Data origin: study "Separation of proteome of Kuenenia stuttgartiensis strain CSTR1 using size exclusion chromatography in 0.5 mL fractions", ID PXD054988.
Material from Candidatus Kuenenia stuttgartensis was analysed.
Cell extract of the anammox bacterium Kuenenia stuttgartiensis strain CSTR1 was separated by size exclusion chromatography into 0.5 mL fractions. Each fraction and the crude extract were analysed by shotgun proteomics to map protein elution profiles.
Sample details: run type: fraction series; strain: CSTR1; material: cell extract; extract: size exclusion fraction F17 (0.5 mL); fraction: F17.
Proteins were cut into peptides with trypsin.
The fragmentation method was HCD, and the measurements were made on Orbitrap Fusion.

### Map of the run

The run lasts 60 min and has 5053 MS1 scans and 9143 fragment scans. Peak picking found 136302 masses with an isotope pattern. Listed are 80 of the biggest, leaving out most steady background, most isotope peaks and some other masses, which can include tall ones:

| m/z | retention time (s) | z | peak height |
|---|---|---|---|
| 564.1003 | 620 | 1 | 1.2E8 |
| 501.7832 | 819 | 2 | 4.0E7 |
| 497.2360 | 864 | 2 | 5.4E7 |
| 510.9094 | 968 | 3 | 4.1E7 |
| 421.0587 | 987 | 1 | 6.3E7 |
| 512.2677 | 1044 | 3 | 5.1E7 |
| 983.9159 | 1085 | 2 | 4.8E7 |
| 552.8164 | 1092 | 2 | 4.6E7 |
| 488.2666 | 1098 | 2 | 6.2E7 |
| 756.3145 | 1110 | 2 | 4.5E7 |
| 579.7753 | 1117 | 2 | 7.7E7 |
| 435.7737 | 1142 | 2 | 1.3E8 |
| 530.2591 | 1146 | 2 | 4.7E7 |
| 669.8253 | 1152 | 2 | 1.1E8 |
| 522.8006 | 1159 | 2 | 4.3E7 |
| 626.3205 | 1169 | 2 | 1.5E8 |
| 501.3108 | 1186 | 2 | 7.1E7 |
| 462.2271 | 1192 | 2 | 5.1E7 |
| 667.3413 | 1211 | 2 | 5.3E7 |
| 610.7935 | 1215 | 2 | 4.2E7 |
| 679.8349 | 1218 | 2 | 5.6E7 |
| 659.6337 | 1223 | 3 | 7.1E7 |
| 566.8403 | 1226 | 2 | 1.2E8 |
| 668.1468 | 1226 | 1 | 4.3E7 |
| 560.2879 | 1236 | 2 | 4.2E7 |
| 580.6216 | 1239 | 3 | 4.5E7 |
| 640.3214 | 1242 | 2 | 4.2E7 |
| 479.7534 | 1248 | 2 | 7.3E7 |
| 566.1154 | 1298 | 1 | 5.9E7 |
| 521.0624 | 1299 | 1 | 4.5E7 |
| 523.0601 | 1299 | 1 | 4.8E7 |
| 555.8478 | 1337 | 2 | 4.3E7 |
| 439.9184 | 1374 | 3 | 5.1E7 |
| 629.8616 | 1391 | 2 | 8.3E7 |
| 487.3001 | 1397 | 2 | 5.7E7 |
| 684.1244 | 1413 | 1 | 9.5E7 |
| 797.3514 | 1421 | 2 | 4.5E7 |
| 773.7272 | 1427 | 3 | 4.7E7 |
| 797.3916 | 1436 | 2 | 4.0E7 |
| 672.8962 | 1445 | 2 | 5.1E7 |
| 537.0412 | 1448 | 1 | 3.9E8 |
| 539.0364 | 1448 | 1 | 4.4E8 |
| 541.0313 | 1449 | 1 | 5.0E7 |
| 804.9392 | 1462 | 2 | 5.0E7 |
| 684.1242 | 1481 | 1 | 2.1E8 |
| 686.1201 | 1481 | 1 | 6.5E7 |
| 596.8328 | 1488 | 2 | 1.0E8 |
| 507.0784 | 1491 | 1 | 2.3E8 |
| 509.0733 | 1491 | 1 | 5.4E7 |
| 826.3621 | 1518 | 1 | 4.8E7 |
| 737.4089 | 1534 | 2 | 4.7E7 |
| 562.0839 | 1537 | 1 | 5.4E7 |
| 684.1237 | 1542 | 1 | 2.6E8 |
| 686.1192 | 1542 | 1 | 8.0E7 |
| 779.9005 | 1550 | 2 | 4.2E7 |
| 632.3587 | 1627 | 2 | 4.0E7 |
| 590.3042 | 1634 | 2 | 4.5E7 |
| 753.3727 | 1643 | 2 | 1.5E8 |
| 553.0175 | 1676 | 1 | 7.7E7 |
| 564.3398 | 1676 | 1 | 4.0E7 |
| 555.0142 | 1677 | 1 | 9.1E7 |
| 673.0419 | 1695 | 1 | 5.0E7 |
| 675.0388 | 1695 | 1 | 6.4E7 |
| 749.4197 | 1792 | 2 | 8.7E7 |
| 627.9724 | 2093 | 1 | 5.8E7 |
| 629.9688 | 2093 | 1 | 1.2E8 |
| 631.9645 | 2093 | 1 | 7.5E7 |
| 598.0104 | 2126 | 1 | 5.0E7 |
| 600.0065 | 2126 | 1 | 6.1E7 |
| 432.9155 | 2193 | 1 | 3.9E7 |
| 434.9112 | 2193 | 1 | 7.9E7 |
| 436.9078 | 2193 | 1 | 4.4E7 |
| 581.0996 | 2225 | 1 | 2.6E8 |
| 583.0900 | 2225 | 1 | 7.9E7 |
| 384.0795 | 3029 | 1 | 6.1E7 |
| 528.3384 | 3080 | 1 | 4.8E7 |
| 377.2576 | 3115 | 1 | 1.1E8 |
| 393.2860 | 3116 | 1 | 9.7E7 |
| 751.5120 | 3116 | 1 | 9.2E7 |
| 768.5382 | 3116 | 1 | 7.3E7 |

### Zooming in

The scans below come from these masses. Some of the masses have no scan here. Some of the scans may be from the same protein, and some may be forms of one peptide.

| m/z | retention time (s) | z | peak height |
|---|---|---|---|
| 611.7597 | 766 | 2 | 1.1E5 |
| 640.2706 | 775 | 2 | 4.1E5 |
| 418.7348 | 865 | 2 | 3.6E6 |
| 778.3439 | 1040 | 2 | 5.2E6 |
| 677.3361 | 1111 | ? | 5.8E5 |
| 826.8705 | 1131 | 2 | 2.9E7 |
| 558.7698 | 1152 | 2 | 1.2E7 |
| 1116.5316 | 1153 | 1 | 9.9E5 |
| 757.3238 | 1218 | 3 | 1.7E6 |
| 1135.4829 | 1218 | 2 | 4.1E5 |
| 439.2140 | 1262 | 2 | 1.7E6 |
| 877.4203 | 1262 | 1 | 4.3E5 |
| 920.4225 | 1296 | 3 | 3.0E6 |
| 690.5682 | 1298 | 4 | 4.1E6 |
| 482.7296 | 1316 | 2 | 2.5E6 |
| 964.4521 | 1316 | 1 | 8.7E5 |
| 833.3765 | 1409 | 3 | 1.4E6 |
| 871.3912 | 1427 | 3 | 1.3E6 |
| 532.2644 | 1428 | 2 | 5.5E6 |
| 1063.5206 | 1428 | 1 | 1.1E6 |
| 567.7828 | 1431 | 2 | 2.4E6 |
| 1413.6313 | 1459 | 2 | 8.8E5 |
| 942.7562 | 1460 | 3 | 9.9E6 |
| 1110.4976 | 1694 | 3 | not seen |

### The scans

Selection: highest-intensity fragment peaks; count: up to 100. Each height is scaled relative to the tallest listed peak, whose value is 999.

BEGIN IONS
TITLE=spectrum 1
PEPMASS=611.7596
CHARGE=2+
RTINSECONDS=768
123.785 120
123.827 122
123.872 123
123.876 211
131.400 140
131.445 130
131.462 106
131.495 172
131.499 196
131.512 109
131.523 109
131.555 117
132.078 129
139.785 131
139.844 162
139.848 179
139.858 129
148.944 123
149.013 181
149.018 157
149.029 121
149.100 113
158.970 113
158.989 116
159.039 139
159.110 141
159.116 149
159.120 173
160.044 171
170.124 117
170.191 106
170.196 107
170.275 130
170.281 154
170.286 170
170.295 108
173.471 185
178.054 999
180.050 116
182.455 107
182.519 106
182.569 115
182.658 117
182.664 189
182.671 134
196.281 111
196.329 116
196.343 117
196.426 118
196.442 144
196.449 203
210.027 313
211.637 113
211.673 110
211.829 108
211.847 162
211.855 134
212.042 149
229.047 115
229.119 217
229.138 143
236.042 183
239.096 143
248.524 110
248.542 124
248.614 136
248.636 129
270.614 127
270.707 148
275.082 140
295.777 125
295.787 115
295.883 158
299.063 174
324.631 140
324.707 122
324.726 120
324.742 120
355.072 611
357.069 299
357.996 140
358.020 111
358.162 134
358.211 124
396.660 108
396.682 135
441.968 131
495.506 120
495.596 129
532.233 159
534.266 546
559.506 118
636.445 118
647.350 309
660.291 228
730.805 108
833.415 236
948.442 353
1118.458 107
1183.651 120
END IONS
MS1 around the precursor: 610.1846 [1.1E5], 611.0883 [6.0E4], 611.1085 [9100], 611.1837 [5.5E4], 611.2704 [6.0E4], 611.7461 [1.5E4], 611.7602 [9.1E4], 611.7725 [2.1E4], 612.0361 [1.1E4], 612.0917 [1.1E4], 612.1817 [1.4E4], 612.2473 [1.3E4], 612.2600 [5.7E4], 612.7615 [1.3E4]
Matched peaks:
y6 534.266
y7 647.350
y9 833.415
y10 948.442
b2 275.082
Likeliest peptide: NC(cam)DGEIGGTSGR (confidence 75%) / anything else (confidence 25%)
Protein: Hydrazine synthase subunit alpha (kuste2861, Q1Q0T2, Kuenenia stuttgartiensis), if the peptide is right

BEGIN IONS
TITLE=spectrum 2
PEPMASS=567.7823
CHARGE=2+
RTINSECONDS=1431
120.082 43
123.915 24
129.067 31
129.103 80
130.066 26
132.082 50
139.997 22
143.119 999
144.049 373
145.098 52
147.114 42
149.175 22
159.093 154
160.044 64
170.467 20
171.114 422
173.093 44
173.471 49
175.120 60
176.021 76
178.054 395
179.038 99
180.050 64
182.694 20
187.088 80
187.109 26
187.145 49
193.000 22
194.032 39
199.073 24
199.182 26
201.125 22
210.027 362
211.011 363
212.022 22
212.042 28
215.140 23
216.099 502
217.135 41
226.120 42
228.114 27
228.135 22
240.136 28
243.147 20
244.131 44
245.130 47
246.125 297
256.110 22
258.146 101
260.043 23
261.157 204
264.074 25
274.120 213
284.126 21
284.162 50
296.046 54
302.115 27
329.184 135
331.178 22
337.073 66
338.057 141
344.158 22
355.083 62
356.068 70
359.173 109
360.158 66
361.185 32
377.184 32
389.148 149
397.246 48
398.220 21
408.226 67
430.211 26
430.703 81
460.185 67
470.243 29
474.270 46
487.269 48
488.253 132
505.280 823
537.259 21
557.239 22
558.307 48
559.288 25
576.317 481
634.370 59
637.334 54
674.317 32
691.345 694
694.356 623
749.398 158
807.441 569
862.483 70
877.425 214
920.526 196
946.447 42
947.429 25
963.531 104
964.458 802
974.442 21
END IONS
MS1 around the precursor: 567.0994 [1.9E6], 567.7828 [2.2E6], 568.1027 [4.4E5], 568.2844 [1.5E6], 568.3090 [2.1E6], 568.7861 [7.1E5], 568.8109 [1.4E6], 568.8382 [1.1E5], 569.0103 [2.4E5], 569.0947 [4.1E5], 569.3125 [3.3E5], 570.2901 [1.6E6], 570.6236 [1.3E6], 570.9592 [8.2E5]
Matched peaks:
y1 147.114
y2 261.157
y3 408.226
y4 505.280
y5 576.317
y6 691.345
y7 877.425
y8 964.458
b2 171.114
b3 258.146
y1-H2O 129.103
y2-H2O 243.147
y2-NH3 244.131
y4-H2O 487.269
y4-NH3 488.253
y5-NH3 559.288
y6-NH3 674.317
y7-H2O++ 430.211
y7-NH3++ 430.703
y8-H2O 946.447
y8-NH3 947.429
b3-H2O 240.136
a2 143.119
int VS 187.109
int PF-CO 217.135
int PF 245.130
int SW-CO 246.125
int SW-H2O 256.110
int SW 274.120
int DAP 284.126
int WD 302.115
int PFN 359.173
int SWD 389.148
int SWDA 460.185
immonium F 120.082
immonium W 159.093
Likeliest peptide: AVSWDAPFNK (confidence 99%)
Protein: Hydrazine synthase subunit alpha (kuste2861, Q1Q0T2, Kuenenia stuttgartiensis)

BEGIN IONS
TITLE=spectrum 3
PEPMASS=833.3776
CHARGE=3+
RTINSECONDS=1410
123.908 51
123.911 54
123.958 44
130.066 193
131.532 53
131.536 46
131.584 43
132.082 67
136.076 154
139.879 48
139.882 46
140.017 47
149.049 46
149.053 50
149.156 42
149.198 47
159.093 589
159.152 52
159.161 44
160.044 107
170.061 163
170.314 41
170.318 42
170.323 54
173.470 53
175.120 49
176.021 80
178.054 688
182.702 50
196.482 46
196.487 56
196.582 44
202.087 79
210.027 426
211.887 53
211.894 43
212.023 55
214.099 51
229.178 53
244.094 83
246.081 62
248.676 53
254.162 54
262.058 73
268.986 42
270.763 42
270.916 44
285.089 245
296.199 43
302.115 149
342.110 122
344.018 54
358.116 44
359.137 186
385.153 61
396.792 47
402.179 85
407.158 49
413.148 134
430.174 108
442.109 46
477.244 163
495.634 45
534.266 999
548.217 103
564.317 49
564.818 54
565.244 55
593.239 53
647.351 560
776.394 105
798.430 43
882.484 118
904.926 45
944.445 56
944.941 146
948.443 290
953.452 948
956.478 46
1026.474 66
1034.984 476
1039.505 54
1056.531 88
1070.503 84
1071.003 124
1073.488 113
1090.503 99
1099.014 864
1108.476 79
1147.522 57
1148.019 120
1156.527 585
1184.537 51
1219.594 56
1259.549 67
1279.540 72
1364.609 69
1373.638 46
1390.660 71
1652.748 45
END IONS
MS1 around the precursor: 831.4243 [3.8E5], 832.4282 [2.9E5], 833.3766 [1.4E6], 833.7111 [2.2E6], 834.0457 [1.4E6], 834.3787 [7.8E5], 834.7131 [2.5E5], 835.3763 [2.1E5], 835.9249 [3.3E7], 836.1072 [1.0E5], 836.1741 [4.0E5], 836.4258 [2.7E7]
Matched peaks:
y1 175.120
y5 477.244
y6 534.266
y7 647.351
y8 776.394
y10 948.443
y11 1108.476
y13 1279.540
y16 1652.748
y17++ 904.926
y18++ 953.452
y19++ 1034.984
y20++ 1070.503
y21++ 1099.014
y22++ 1156.527
b2 302.115
b3 359.137
b4 430.174
b5 593.239
b9 1056.531
b10 1219.594
b12 1390.660
y18-H2O++ 944.445
y18-NH3++ 944.941
y19-NH3++ 1026.474
y21-NH3++ 1090.503
y22-H2O++ 1147.522
y22-NH3++ 1148.019
b9-NH3 1039.505
b12-NH3 1373.638
a4 402.179
a5 565.244
int DGA 244.094
int PR 254.162
int DGAY 407.158
immonium Y 136.076
immonium W 159.093
y20++ 13C 1071.003
Likeliest peptide: WDGAYPRPIYGNC(cam)DGEIGGTSGR (confidence 99%)
Protein: Hydrazine synthase subunit alpha (kuste2861, Q1Q0T2, Kuenenia stuttgartiensis)

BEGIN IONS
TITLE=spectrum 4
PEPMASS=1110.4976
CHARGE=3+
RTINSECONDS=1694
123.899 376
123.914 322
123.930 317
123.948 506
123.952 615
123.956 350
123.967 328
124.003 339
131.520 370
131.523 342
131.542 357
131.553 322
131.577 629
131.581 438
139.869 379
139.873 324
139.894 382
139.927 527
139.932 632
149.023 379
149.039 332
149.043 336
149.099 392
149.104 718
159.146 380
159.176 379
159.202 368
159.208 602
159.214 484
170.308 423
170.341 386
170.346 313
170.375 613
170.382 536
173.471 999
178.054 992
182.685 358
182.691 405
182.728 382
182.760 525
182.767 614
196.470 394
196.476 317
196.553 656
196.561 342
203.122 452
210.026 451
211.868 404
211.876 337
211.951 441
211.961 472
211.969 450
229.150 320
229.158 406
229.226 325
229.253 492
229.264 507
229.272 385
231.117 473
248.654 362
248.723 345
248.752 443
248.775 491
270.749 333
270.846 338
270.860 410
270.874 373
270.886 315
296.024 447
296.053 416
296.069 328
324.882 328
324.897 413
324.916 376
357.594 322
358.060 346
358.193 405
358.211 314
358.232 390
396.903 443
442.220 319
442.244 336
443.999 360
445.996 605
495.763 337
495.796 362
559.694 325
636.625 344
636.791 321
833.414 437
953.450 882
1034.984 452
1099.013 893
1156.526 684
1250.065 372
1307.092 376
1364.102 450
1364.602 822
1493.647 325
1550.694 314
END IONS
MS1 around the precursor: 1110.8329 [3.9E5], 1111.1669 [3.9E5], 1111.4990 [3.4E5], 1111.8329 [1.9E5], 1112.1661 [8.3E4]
Against scan 3, the neutral mass is about 831.36 Da heavier. Recurring here: that scan's y18++, y19++, y21++ and y22++.
Matched peaks:
y9 833.414
y18++ 953.450
y19++ 1034.984
y21++ 1099.013
y22++ 1156.526
y25++ 1364.102
y27++ 1493.647
b2 231.117
a2 203.122
y25++ 13C 1364.602
Likeliest peptide: VMIC(cam)VDNWDGAYPRPIYGNC(cam)DGEIGGTSGR (confidence 90%)
Protein: Hydrazine synthase subunit alpha (kuste2861, Q1Q0T2, Kuenenia stuttgartiensis)

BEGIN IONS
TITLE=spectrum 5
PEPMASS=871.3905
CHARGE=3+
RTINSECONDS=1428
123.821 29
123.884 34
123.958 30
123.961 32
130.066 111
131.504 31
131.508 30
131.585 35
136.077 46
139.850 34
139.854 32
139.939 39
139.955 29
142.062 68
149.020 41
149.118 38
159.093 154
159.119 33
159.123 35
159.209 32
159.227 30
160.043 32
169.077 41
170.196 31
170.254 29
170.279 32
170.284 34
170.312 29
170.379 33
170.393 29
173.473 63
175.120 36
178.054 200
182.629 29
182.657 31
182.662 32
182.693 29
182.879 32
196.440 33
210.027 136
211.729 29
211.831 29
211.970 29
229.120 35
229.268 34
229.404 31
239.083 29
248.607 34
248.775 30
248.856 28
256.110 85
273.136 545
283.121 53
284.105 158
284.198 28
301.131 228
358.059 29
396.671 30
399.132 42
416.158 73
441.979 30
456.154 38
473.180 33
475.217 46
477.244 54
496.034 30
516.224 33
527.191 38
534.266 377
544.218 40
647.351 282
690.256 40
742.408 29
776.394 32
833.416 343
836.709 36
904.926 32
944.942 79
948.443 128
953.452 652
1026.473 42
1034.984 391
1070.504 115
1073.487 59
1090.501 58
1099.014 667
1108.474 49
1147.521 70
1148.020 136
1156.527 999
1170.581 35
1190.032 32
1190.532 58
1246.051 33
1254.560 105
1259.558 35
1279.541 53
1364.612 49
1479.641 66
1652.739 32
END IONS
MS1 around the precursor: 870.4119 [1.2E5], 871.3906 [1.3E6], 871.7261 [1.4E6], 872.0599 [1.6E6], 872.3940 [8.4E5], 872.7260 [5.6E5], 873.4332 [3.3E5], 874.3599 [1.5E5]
Relative to scan 3, this peptide measures about 114.04 Da heavier. Shared peaks include scan 3's y13, y16, y17++, y18++, y19++, y20++, y21++ and y22++. Shifted by that mass: that scan's b2 to 416.158 (b3 here), b3 to 473.180 (b4 here), b4 to 544.218 (b5 here), b9 to 1170.581 (b10 here).
Matched peaks:
y1 175.120
y5 477.244
y6 534.266
y7 647.351
y8 776.394
y9 833.416
y10 948.443
y11 1108.474
y13 1279.541
y16 1652.739
y17++ 904.926
y18++ 953.452
y19++ 1034.984
y20++ 1070.504
y21++ 1099.014
y22++ 1156.527
b2 301.131
b3 416.158
b4 473.180
b5 544.218
b10 1170.581
y18-NH3++ 944.942
y19-NH3++ 1026.473
y21-NH3++ 1090.501
y22-NH3++ 1148.020
b2-H2O 283.121
b2-NH3 284.105
b3-NH3 399.132
b4-NH3 456.154
b5-NH3 527.191
b6-NH3 690.256
a2 273.136
a5 516.224
immonium Y 136.077
immonium W 159.093
Likeliest peptide: NWDGAYPRPIYGNC(cam)DGEIGGTSGR (confidence 99%)
Protein: Hydrazine synthase subunit alpha (kuste2861, Q1Q0T2, Kuenenia stuttgartiensis)

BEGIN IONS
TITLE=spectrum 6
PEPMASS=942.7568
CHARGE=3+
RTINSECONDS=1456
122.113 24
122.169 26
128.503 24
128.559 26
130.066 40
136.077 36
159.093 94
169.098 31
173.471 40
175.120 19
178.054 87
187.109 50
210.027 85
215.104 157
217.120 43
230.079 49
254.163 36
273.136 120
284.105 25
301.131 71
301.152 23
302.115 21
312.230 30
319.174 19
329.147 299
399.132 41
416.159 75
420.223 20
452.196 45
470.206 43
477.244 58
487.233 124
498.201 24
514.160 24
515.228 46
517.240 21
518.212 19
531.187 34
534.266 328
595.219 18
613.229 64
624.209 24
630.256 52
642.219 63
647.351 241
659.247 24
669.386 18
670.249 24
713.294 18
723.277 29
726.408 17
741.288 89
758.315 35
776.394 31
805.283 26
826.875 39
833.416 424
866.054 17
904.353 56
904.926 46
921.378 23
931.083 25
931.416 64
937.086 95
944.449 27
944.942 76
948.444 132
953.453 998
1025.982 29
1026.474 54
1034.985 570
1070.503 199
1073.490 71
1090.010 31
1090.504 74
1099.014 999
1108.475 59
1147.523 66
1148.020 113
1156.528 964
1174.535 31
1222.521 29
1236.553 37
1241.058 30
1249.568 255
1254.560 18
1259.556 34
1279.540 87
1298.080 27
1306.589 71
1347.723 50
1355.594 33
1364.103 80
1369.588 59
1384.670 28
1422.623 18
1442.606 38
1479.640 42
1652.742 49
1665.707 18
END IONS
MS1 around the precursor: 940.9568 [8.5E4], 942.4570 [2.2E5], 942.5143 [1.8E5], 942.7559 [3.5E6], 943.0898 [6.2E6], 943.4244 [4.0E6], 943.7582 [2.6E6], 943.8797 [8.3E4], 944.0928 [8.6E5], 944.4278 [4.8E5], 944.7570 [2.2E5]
Against scan 5, the neutral mass is about 214.10 Da heavier. Recurring here: scan 5's y13, y16, y17++, y18++, y19++, y20++, y21++ and y22++. Shifted by that mass: that scan's b2 to 515.228 (b4 here), b3 to 630.256 (b5 here), b5 to 758.315 (b7 here), b10 to 1384.670 (b12 here).
Matched peaks:
y1 175.120
y3 319.174
y4 420.223
y5 477.244
y6 534.266
y7 647.351
y8 776.394
y9 833.416
y10 948.444
y11 1108.475
y12 1222.521
y13 1279.540
y14 1442.606
y16 1652.742
y16++ 826.875
y17++ 904.926
y18++ 953.453
y19++ 1034.985
y20++ 1070.503
y21++ 1099.014
y22++ 1156.528
y23++ 1249.568
y24++ 1306.589
y25++ 1364.103
b2 215.104
b3 329.147
b4 515.228
b5 630.256
b7 758.315
b8 921.378
b10 1174.535
b12 1384.670
b23++ 1254.560
b24++ 1298.080
y6-NH3 517.240
y10-NH3 931.416
y14-NH3++ 713.294
y18-H2O++ 944.449
y18-NH3++ 944.942
y19-H2O++ 1025.982
y19-NH3++ 1026.474
y21-H2O++ 1090.010
y21-NH3++ 1090.504
y22-H2O++ 1147.523
y22-NH3++ 1148.020
y23-NH3++ 1241.058
y25-NH3++ 1355.594
b4-NH3 498.201
b5-NH3 613.229
b6-NH3 670.249
b7-NH3 741.288
b8-NH3 904.353
a2 187.109
a3 301.152
a4 487.233
precursor-NH3+++ 937.086
int DN 230.079
int PR 254.163
int NW-CO 273.136
int NW 301.131
int WD 302.115
int DNW 416.159
int DNWD 531.187
immonium Y 136.077
immonium W 159.093
Likeliest peptide: VDNWDGAYPRPIYGNC(cam)DGEIGGTSGR (confidence 99%)
Protein: Hydrazine synthase subunit alpha (kuste2861, Q1Q0T2, Kuenenia stuttgartiensis)

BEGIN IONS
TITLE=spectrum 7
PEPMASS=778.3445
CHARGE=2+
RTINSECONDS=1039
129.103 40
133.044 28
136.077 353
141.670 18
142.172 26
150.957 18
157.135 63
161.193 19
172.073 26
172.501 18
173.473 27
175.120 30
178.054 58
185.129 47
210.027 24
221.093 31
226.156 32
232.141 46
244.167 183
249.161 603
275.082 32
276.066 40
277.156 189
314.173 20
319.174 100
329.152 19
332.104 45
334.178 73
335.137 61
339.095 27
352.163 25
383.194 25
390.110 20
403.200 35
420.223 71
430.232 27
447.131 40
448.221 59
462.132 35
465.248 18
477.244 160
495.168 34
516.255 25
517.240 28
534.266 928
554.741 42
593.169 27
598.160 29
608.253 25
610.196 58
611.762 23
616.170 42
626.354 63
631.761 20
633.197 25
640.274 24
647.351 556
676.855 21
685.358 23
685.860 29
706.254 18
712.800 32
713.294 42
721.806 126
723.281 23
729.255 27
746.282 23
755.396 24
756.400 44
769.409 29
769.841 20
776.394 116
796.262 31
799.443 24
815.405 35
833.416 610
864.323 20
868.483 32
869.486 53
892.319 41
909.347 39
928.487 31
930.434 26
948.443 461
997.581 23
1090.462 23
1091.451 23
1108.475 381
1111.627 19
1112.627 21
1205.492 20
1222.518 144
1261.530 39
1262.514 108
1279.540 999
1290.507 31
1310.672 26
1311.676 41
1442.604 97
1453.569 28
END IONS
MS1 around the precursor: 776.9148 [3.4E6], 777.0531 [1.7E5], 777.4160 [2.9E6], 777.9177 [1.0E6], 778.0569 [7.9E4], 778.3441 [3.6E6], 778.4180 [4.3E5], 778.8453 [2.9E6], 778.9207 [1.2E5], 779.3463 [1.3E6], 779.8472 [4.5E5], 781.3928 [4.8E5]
Compared with scan 3, this peptide measures about 942.44 Da lighter. Shared peaks include that scan's y1, y5, y6, y7, y8, y10, y11 and y13. Shifted by that mass: that scan's b10 to 277.156 (b2 here), b12 to 448.221 (b4 here).
Matched peaks:
y1 175.120
y2 232.141
y3 319.174
y4 420.223
y5 477.244
y6 534.266
y7 647.351
y8 776.394
y9 833.416
y10 948.443
y11 1108.475
y11++ 554.741
y12 1222.518
y12++ 611.762
y13 1279.540
y13++ 640.274
y14 1442.604
y14++ 721.806
b2 277.156
b3 334.178
b4 448.221
b5 608.253
b6 723.281
b8 909.347
y4-NH3 403.200
y6-H2O 516.255
y6-NH3 517.240
y9-H2O 815.405
y10-H2O 930.434
y11-H2O 1090.462
y11-NH3 1091.451
y12-NH3 1205.492
y13-H2O 1261.530
y13-NH3 1262.514
y13-NH3++ 631.761
y14-H2O++ 712.800
y14-NH3++ 713.294
b6-NH3 706.254
b8-NH3 892.319
a2 249.161
precursor-NH3++ 769.841
int GN 172.073
int YG 221.093
int NC(cam) 275.082
int C(cam)D 276.066
int GNC(cam) 332.104
int YGN 335.137
int NC(cam)D 390.110
int GNC(cam)D 447.131
int C(cam)DGE 462.132
int YGNC(cam) 495.168
immonium C(cam) 133.044
immonium Y 136.077
Likeliest peptide: IYGNC(cam)DGEIGGTSGR (confidence 99%)
Protein: Hydrazine synthase subunit alpha (kuste2861, Q1Q0T2, Kuenenia stuttgartiensis)

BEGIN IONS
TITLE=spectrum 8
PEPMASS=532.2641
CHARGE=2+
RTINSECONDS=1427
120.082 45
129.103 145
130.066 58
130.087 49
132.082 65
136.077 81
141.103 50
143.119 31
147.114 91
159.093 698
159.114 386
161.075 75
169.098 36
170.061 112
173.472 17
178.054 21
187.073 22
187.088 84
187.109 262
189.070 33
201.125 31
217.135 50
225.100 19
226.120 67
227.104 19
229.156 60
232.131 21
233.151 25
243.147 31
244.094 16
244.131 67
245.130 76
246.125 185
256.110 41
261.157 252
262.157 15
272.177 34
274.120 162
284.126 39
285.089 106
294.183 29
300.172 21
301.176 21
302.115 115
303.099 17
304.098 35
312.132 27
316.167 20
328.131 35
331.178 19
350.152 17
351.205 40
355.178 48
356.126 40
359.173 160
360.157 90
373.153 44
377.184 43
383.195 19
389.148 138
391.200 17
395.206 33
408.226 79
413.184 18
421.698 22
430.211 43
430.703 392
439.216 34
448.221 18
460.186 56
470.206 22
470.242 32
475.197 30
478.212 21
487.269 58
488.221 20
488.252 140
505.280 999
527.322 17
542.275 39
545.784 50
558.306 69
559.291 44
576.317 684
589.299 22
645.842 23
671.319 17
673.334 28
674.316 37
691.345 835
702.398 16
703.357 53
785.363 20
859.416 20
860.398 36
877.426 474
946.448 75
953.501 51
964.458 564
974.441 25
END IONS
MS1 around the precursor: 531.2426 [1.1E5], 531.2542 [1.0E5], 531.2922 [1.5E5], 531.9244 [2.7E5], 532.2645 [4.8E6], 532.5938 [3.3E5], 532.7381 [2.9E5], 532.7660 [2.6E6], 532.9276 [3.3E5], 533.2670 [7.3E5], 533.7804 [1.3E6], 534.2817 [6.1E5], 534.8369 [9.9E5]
Against scan 2, this peptide measures about 71.04 Da lighter. Recurring here: that scan's y1, y2, y3, y4, y5, y6, y7 and y8. Shifted by that mass: that scan's b3 to 187.109 (b2 here).
Matched peaks:
y1 147.114
y2 261.157
y3 408.226
y4 505.280
y5 576.317
y6 691.345
y7 877.426
y7++ 439.216
y8 964.458
b2 187.109
b4 488.221
y1-H2O 129.103
y1-NH3 130.087
y2-H2O 243.147
y2-NH3 244.131
y3-NH3 391.200
y4-H2O 487.269
y4-NH3 488.252
y5-NH3 559.291
y6-H2O 673.334
y6-NH3 674.316
y7-H2O 859.416
y7-NH3 860.398
y7-H2O++ 430.211
y7-NH3++ 430.703
y8-H2O 946.448
b2-H2O 169.098
b3-H2O 355.178
b4-H2O 470.206
b7-H2O 785.363
a2 159.114
int DA 187.073
int PF-CO 217.135
int PF 245.130
int SW-CO 246.125
int SW-H2O 256.110
int SW 274.120
int DAP 284.126
int WD 302.115
int APF 316.167
int PFN 359.173
int WDA 373.153
int SWD 389.148
int SWDA 460.186
immonium F 120.082
immonium W 159.093
Likeliest peptide: VSWDAPFNK (confidence 99%)
Protein: Hydrazine synthase subunit alpha (kuste2861, Q1Q0T2, Kuenenia stuttgartiensis)

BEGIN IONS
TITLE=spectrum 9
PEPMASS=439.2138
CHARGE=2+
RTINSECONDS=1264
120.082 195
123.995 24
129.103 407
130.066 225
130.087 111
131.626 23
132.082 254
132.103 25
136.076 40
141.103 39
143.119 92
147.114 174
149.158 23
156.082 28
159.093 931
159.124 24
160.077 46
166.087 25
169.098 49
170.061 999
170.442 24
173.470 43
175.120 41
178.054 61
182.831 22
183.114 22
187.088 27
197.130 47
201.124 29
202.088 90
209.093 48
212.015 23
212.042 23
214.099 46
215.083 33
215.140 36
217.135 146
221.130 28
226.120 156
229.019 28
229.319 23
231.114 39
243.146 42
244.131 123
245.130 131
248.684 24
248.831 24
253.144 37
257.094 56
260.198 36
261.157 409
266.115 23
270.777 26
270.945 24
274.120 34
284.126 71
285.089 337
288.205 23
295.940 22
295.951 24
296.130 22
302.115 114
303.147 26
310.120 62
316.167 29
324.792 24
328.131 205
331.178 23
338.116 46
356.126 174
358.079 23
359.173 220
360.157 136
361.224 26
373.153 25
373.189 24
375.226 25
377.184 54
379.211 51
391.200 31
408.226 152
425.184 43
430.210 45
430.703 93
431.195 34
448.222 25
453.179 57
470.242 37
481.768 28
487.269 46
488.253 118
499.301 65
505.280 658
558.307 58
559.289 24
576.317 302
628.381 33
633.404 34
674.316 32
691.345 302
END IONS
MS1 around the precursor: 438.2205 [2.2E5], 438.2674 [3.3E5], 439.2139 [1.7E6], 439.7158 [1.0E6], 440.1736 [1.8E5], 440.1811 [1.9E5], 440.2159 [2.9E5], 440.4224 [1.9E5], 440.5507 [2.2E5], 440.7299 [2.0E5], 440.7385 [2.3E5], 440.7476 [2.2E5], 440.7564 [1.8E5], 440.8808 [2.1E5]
Compared with scan 8, the neutral mass is about 186.10 Da lighter. Shared peaks include that scan's y1, y2, y3, y4, y5 and y6. Shifted by that mass: that scan's b4 to 302.115 (b2 here).
Matched peaks:
y1 147.114
y2 261.157
y3 408.226
y4 505.280
y4++ 253.144
y5 576.317
y6 691.345
b2 302.115
b3 373.153
y1-H2O 129.103
y1-NH3 130.087
y2-H2O 243.146
y2-NH3 244.131
y3-NH3 391.200
y4-H2O 487.269
y4-NH3 488.253
y5-NH3 559.289
y6-NH3 674.316
a2 274.120
precursor-H2O++ 430.210
precursor-NH3++ 430.703
int AP-CO 141.103
int AP 169.098
int PF-CO 217.135
int PF 245.130
int DAP 284.126
int APF 316.167
int PFN 359.173
int DAPF 431.195
immonium F 120.082
immonium W 159.093
Likeliest peptide: WDAPFNK (confidence 99%)
Protein: Hydrazine synthase subunit alpha (kuste2861, Q1Q0T2, Kuenenia stuttgartiensis)

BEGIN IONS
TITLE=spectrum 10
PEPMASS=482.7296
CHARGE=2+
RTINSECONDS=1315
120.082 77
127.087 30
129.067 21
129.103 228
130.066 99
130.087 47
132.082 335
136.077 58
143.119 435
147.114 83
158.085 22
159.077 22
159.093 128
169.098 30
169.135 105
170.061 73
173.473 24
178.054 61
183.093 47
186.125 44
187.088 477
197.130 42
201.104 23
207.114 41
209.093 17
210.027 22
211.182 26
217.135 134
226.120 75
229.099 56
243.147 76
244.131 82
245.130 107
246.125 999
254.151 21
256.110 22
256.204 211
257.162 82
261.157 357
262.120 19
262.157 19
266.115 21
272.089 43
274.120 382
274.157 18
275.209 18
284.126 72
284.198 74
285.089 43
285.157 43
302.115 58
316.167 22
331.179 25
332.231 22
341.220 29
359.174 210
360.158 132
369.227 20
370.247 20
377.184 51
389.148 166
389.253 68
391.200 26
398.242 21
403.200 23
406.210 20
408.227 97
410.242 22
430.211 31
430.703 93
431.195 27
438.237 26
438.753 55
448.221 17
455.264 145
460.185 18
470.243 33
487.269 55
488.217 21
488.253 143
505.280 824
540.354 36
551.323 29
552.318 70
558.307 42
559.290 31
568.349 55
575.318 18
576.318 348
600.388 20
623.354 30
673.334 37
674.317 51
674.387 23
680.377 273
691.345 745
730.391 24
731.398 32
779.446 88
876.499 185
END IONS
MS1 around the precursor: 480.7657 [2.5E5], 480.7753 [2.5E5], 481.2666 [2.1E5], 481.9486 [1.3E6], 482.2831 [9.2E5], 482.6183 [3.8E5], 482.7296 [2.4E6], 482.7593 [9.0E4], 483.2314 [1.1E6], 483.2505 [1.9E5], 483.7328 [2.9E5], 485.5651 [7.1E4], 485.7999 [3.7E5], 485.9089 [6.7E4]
Compared with scan 9, this peptide measures about 87.03 Da heavier. Shared peaks include scan 9's y1, y2, y3, y4, y5 and y6. Moved by the same mass: that scan's b2 to 389.148 (b3 here), b3 to 460.185 (b4 here).
Matched peaks:
y1 147.114
y2 261.157
y3 408.227
y4 505.280
y5 576.318
y6 691.345
b2 274.120
b3 389.148
b4 460.185
y1-H2O 129.103
y1-NH3 130.087
y2-H2O 243.147
y2-NH3 244.131
y3-NH3 391.200
y4-H2O 487.269
y4-NH3 488.253
y5-NH3 559.290
y6-H2O 673.334
y6-NH3 674.317
y7-H2O++ 430.211
y7-NH3++ 430.703
b2-H2O 256.110
a2 246.125
int AP 169.098
int PF-CO 217.135
int PF 245.130
int FN 262.120
int DAP 284.126
int WD 302.115
int APF 316.167
int PFN 359.174
int DAPF 431.195
immonium F 120.082
immonium W 159.093
Likeliest peptide: SWDAPFNK (confidence 99%)
Protein: Hydrazine synthase subunit alpha (kuste2861, Q1Q0T2, Kuenenia stuttgartiensis)

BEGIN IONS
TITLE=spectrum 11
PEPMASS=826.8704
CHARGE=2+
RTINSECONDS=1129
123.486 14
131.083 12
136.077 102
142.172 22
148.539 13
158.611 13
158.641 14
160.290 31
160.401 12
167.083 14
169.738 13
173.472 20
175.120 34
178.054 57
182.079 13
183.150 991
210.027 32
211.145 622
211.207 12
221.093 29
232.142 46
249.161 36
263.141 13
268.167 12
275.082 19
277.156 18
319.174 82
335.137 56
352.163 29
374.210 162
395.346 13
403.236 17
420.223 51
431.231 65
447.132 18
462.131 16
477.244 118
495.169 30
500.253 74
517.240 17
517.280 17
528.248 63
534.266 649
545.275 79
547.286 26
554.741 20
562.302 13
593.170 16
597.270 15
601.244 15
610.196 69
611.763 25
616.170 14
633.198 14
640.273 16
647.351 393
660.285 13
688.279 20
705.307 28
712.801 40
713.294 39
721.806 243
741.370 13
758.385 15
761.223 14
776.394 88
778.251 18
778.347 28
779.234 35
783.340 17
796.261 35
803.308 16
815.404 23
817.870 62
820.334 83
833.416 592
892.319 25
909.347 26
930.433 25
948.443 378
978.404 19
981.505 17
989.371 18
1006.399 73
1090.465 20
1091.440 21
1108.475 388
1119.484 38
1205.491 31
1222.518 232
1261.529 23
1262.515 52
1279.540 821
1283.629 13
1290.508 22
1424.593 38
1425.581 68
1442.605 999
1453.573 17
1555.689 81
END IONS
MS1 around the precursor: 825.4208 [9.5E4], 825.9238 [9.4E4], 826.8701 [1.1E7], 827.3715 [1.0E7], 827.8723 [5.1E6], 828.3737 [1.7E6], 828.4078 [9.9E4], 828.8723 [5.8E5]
Against scan 7, the neutral mass is about 97.05 Da heavier. Shared peaks include scan 7's y11, y11++, y12, y12++, y13, y13++, y14 and y14++. Moved by the same mass: that scan's b2 to 374.210 (b3 here), b3 to 431.231 (b4 here), b4 to 545.275 (b5 here), b5 to 705.307 (b6 here), b6 to 820.334 (b7 here).
Matched peaks:
y1 175.120
y2 232.142
y3 319.174
y4 420.223
y5 477.244
y6 534.266
y7 647.351
y8 776.394
y9 833.416
y10 948.443
y11 1108.475
y11++ 554.741
y12 1222.518
y12++ 611.763
y13 1279.540
y13++ 640.273
y14 1442.605
y14++ 721.806
y15 1555.689
y15++ 778.347
b2 211.145
b3 374.210
b4 431.231
b5 545.275
b6 705.307
b7 820.334
b9 1006.399
b10 1119.484
y6-NH3 517.240
y8-H2O 758.385
y9-H2O 815.404
y10-H2O 930.433
y11-H2O 1090.465
y11-NH3 1091.440
y12-NH3 1205.491
y13-H2O 1261.529
y13-NH3 1262.515
y14-H2O 1424.593
y14-NH3 1425.581
y14-H2O++ 712.801
y14-NH3++ 713.294
b5-NH3 528.248
b6-NH3 688.279
b7-NH3 803.308
b9-NH3 989.371
a2 183.150
a4 403.236
a5 517.280
a9 978.404
precursor-H2O++ 817.870
int YG 221.093
int IY-CO 249.161
int NC(cam) 275.082
int IY 277.156
int YGN 335.137
int GNC(cam)D 447.132
int C(cam)DGE 462.131
int YGNC(cam) 495.169
immonium Y 136.077
Likeliest peptide: PIYGNC(cam)DGEIGGTSGR (confidence 99%)
Protein: Hydrazine synthase subunit alpha (kuste2861, Q1Q0T2, Kuenenia stuttgartiensis)

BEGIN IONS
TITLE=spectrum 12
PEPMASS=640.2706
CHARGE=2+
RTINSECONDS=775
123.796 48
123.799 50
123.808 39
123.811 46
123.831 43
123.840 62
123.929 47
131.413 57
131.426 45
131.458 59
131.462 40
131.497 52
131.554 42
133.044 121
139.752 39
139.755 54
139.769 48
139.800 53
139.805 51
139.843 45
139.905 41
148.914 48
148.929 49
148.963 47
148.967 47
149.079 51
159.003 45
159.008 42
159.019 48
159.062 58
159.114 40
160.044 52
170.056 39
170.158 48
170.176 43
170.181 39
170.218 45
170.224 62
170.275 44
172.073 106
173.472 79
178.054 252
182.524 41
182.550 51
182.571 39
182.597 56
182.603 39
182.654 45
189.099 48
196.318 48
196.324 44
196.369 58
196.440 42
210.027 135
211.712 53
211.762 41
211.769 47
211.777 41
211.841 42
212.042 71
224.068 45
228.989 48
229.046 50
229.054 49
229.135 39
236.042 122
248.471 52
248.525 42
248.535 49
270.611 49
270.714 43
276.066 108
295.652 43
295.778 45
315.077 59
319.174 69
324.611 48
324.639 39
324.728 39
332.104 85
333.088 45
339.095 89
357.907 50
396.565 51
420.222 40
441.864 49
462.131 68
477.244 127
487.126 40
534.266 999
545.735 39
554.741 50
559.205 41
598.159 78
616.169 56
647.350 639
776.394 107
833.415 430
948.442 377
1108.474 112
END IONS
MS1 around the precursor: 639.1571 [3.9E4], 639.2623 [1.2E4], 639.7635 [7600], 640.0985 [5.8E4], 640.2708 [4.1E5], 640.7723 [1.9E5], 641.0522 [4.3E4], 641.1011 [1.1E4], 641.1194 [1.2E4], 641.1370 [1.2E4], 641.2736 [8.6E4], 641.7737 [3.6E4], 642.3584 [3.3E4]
Against scan 7, the neutral mass is about 276.15 Da lighter. Shared peaks include scan 7's y5, y6, y7, y8, y9, y10, y11 and y11++. Shifted by that mass: that scan's b4 to 172.073 (b2 here), b5 to 332.104 (b3 here).
Matched peaks:
y3 319.174
y4 420.222
y5 477.244
y6 534.266
y7 647.350
y8 776.394
y9 833.415
y10 948.442
y11 1108.474
y11++ 554.741
b2 172.073
b3 332.104
y11-H2O++ 545.735
b3-NH3 315.077
b5-NH3 487.126
b6-NH3 616.169
int C(cam)D 276.066
int C(cam)DG 333.088
int C(cam)DGE 462.131
immonium C(cam) 133.044
Likeliest peptide: GNC(cam)DGEIGGTSGR (confidence 99%)
Protein: Hydrazine synthase subunit alpha (kuste2861, Q1Q0T2, Kuenenia stuttgartiensis)

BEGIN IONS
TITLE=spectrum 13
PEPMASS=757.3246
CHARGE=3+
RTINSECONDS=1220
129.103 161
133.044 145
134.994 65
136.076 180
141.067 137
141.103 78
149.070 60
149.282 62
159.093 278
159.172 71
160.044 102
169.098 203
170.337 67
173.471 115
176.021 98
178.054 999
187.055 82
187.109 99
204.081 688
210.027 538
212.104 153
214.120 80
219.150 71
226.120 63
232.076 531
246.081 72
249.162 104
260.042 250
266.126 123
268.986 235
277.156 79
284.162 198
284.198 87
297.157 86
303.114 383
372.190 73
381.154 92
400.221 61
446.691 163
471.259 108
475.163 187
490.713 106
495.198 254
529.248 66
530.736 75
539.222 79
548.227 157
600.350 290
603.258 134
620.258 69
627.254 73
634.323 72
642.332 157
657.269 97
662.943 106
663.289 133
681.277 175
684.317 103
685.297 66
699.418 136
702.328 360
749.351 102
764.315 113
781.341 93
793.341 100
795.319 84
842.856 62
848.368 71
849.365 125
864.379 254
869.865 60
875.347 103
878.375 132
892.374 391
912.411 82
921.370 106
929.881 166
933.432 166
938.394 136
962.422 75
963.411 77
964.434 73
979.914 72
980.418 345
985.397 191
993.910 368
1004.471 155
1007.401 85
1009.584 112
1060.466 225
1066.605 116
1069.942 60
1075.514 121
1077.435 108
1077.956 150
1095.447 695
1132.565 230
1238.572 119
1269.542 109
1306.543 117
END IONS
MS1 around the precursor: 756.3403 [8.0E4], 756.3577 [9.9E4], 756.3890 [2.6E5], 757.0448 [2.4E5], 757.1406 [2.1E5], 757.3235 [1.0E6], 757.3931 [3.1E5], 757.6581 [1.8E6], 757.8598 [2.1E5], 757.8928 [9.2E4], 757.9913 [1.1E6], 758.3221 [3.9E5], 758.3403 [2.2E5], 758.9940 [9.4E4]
Matched peaks:
y2 187.109
y3 284.162
y8 964.434
b2 232.076
b3 303.114
b5 475.163
b6 603.258
b7 702.328
b9 980.418
b9++ 490.713
b10 1095.447
b10++ 548.227
b12 1306.543
b16++ 929.881
b17++ 993.910
b19++ 1077.956
y2-H2O 169.098
y9-H2O 1060.466
y9-H2O++ 530.736
b7-H2O 684.317
b7-NH3 685.297
b8-NH3 848.368
b10-H2O 1077.435
b10-H2O++ 539.222
b14-NH3++ 795.319
b16-NH3++ 921.370
b17-NH3++ 985.397
a1 133.044
a2 204.081
int PN 212.104
int QP 226.120
int HQ 266.126
int QPA 297.157
int AGDK 372.190
int DHQ 381.154
int GDKV 400.221
int NDHQ 495.198
int PNWND 627.254
int PNWNDH 764.315
immonium Y 136.076
immonium W 159.093
Likeliest peptide: C(cam)AAGDKVYDDPNWNDHQPAP (confidence 99%)
Protein: Hydrazine synthase subunit alpha (kuste2861, Q1Q0T2, Kuenenia stuttgartiensis)

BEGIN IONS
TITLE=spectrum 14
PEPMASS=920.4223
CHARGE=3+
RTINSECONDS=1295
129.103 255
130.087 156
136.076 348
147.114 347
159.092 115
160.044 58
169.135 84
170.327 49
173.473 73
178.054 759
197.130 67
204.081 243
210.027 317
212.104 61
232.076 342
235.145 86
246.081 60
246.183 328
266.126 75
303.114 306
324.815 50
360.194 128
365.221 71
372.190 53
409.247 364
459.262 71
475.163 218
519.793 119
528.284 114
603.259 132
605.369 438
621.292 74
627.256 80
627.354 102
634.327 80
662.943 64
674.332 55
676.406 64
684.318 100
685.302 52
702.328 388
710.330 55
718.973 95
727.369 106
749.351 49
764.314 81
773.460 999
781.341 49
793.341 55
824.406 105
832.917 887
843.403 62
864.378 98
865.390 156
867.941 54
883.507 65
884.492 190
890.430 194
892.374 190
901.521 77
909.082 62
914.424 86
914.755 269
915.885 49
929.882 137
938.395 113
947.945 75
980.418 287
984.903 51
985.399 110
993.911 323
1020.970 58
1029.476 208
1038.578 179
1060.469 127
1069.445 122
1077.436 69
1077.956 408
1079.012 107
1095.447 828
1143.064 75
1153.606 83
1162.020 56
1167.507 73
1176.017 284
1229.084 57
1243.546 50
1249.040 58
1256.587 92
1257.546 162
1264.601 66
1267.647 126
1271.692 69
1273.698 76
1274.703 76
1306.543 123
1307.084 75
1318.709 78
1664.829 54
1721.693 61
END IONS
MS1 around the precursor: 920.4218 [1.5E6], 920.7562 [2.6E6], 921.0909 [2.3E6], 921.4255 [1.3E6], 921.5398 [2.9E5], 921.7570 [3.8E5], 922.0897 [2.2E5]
Relative to scan 13, this peptide measures about 489.29 Da heavier. Shared peaks include scan 13's b6, b7, b9, b10, b12, b16++, b17++ and b19++. Moved by the same mass: that scan's y2 to 676.406 (y6 here), y3 to 773.460 (y7 here).
Matched peaks:
y1 147.114
y2 246.183
y3 409.247
y5 605.369
y6 676.406
y7 773.460
y8 901.521
y9 1038.578
y9++ 519.793
y10 1153.606
y11 1267.647
y11++ 634.327
y12++ 727.369
y14 1664.829
y14++ 832.917
y15++ 890.430
y16++ 947.945
y17++ 1029.476
y18++ 1079.012
y19++ 1143.064
y21++ 1229.084
y22++ 1264.601
y22+++ 843.403
b2 232.076
b3 303.114
b5 475.163
b6 603.259
b7 702.328
b8 865.390
b9 980.418
b10 1095.447
b12 1306.543
b15 1721.693
b16++ 929.882
b17++ 993.911
b19++ 1077.956
b21++ 1176.017
b22++ 1257.546
b23++ 1307.084
y1-H2O 129.103
y1-NH3 130.087
y8-NH3 884.492
y14-NH3++ 824.406
y17-NH3++ 1020.970
b7-H2O 684.318
b7-NH3 685.302
b10-H2O 1077.436
b17-H2O++ 984.903
b17-NH3++ 985.399
b19-NH3++ 1069.445
b21-NH3++ 1167.507
b22-NH3++ 1249.040
a2 204.081
a7 674.332
precursor-H2O+++ 914.424
precursor-NH3+++ 914.755
int PV-CO 169.135
int PV 197.130
int PN 212.104
int HQ 266.126
int PVY 360.194
int PAPV 365.221
int AGDK 372.190
int PVYV 459.262
int PAPVY 528.284
int PNWND 627.256
int PAPVYV 627.354
int PNWNDH 764.314
immonium Y 136.076
immonium W 159.092
Likeliest peptide: C(cam)AAGDKVYDDPNWNDHQPAPVYVK (confidence 99%)
Protein: Hydrazine synthase subunit alpha (kuste2861, Q1Q0T2, Kuenenia stuttgartiensis)

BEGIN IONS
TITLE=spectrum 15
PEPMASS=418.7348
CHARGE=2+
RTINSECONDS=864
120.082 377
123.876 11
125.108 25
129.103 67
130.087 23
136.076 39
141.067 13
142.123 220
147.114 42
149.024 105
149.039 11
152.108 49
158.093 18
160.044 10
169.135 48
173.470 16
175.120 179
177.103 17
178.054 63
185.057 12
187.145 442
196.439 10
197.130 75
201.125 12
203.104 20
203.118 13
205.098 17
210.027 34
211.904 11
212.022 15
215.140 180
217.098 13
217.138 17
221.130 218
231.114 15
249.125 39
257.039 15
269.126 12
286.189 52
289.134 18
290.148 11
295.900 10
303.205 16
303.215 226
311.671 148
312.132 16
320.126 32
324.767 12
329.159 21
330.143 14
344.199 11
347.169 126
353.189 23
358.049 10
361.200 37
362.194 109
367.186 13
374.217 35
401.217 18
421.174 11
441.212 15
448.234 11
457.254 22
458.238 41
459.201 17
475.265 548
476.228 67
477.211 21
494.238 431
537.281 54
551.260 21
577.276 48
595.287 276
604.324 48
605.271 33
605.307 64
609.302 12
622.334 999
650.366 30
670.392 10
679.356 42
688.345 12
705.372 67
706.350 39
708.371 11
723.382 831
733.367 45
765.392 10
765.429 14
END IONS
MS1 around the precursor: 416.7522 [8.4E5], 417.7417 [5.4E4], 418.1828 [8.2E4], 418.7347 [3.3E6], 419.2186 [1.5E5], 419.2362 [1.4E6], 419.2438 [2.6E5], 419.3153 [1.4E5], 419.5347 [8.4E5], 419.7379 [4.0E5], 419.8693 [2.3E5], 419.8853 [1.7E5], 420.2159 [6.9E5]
Matched peaks:
y1 147.114
y2 303.215
y4 475.265
y5 622.334
y5++ 311.671
y6 723.382
y6++ 362.194
b2 215.140
y1-H2O 129.103
y1-NH3 130.087
y2-NH3 286.189
y4-H2O 457.254
y4-NH3 458.238
y5-H2O 604.324
y5-NH3 605.307
y6-H2O 705.372
y6-NH3 706.350
y6-H2O++ 353.189
b2-H2O 197.130
b3-H2O 344.199
b4-H2O 401.217
a2 187.145
int FG-CO 177.103
int FG 205.098
int TF-CO 221.130
int TF-H2O 231.114
int TF 249.125
int FGD 320.126
int GDR 329.159
int TFGD 421.174
int FGDR 476.228
immonium F 120.082
Likeliest peptide: ITFGDRK (confidence 95%)
Protein: Hydrazine synthase subunit alpha (kuste2861, Q1Q0T2, Kuenenia stuttgartiensis)

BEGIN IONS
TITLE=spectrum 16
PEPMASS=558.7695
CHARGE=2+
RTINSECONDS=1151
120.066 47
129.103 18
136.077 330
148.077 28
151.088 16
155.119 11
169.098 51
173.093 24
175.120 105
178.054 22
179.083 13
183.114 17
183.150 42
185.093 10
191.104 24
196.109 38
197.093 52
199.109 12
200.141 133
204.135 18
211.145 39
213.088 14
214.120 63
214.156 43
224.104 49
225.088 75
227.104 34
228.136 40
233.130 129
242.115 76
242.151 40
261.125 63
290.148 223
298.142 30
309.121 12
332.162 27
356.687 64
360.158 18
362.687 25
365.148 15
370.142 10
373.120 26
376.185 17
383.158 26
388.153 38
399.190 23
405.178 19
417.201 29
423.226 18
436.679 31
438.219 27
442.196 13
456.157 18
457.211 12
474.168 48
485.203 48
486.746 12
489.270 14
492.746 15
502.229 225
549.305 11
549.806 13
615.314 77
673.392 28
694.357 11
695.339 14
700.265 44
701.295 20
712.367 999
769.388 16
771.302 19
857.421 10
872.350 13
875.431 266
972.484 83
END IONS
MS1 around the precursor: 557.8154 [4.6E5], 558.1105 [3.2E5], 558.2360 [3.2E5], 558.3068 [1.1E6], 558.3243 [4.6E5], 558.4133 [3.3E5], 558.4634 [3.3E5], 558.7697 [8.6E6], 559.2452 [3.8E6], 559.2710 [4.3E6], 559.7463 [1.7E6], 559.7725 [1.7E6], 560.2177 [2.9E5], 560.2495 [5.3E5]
Matched peaks:
y1 175.120
y2 290.148
y6++ 356.687
y7 875.431
y7++ 438.219
y8 972.484
y8++ 486.746
b2 242.115
b3 405.178
b4 502.229
b5 615.314
b6 712.367
y3-NH3 388.153
y4-NH3 485.203
y6-NH3 695.339
y7-H2O 857.421
b2-H2O 224.104
b6-H2O 694.357
a2 214.120
int PL-CO 183.150
int PD-CO 185.093
int PL 211.145
int PD 213.088
int PY-CO 233.130
int PY 261.125
int PLPD 423.226
immonium Y 136.077
Likeliest peptide: (cam)-SPYPLPDDR (confidence 85%) / anything else (confidence 15%)
Protein: Hydrazine synthase subunit alpha (kuste2861, Q1Q0T2, Kuenenia stuttgartiensis)

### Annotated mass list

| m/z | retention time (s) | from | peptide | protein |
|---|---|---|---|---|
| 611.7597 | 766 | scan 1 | NC(cam)DGEIGGTSGR (uncertain) | kuste2861, if the peptide is right |
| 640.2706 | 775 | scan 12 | GNC(cam)DGEIGGTSGR | kuste2861 |
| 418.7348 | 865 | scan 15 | ITFGDRK | kuste2861 |
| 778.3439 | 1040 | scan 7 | IYGNC(cam)DGEIGGTSGR | kuste2861 |
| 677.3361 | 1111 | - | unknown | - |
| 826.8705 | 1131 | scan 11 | PIYGNC(cam)DGEIGGTSGR | kuste2861 |
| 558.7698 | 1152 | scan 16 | (cam)-SPYPLPDDR | kuste2861 |
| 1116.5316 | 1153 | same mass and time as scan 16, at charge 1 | (cam)-SPYPLPDDR | kuste2861 |
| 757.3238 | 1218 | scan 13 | C(cam)AAGDKVYDDPNWNDHQPAP | kuste2861 |
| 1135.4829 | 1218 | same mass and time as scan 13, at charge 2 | C(cam)AAGDKVYDDPNWNDHQPAP | kuste2861 |
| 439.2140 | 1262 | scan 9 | WDAPFNK | kuste2861 |
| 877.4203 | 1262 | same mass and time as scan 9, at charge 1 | WDAPFNK | kuste2861 |
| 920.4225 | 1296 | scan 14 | C(cam)AAGDKVYDDPNWNDHQPAPVYVK | kuste2861 |
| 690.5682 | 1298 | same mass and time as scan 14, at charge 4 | C(cam)AAGDKVYDDPNWNDHQPAPVYVK | kuste2861 |
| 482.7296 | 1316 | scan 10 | SWDAPFNK | kuste2861 |
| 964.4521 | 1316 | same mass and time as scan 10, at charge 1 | SWDAPFNK | kuste2861 |
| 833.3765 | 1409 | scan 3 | WDGAYPRPIYGNC(cam)DGEIGGTSGR | kuste2861 |
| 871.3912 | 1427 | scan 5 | NWDGAYPRPIYGNC(cam)DGEIGGTSGR | kuste2861 |
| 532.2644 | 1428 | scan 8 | VSWDAPFNK | kuste2861 |
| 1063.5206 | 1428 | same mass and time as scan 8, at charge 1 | VSWDAPFNK | kuste2861 |
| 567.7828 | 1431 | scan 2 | AVSWDAPFNK | kuste2861 |
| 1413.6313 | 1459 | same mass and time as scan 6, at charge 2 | VDNWDGAYPRPIYGNC(cam)DGEIGGTSGR | kuste2861 |
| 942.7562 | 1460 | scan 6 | VDNWDGAYPRPIYGNC(cam)DGEIGGTSGR | kuste2861 |
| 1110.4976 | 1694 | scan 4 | VMIC(cam)VDNWDGAYPRPIYGNC(cam)DGEIGGTSGR | kuste2861 |

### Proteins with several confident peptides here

- Scans 2, 3, 4, 5, 6, 7, 8, 9, 10, 11, 12, 13, 14, 15 and 16: 15 peptides of Hydrazine synthase subunit alpha (kuste2861, Q1Q0T2, Kuenenia stuttgartiensis). These scans cover residues 284-313, 318-324, 342-351, 366-374 and 395-418 of its 809 residues. Scan 1 may belong here too.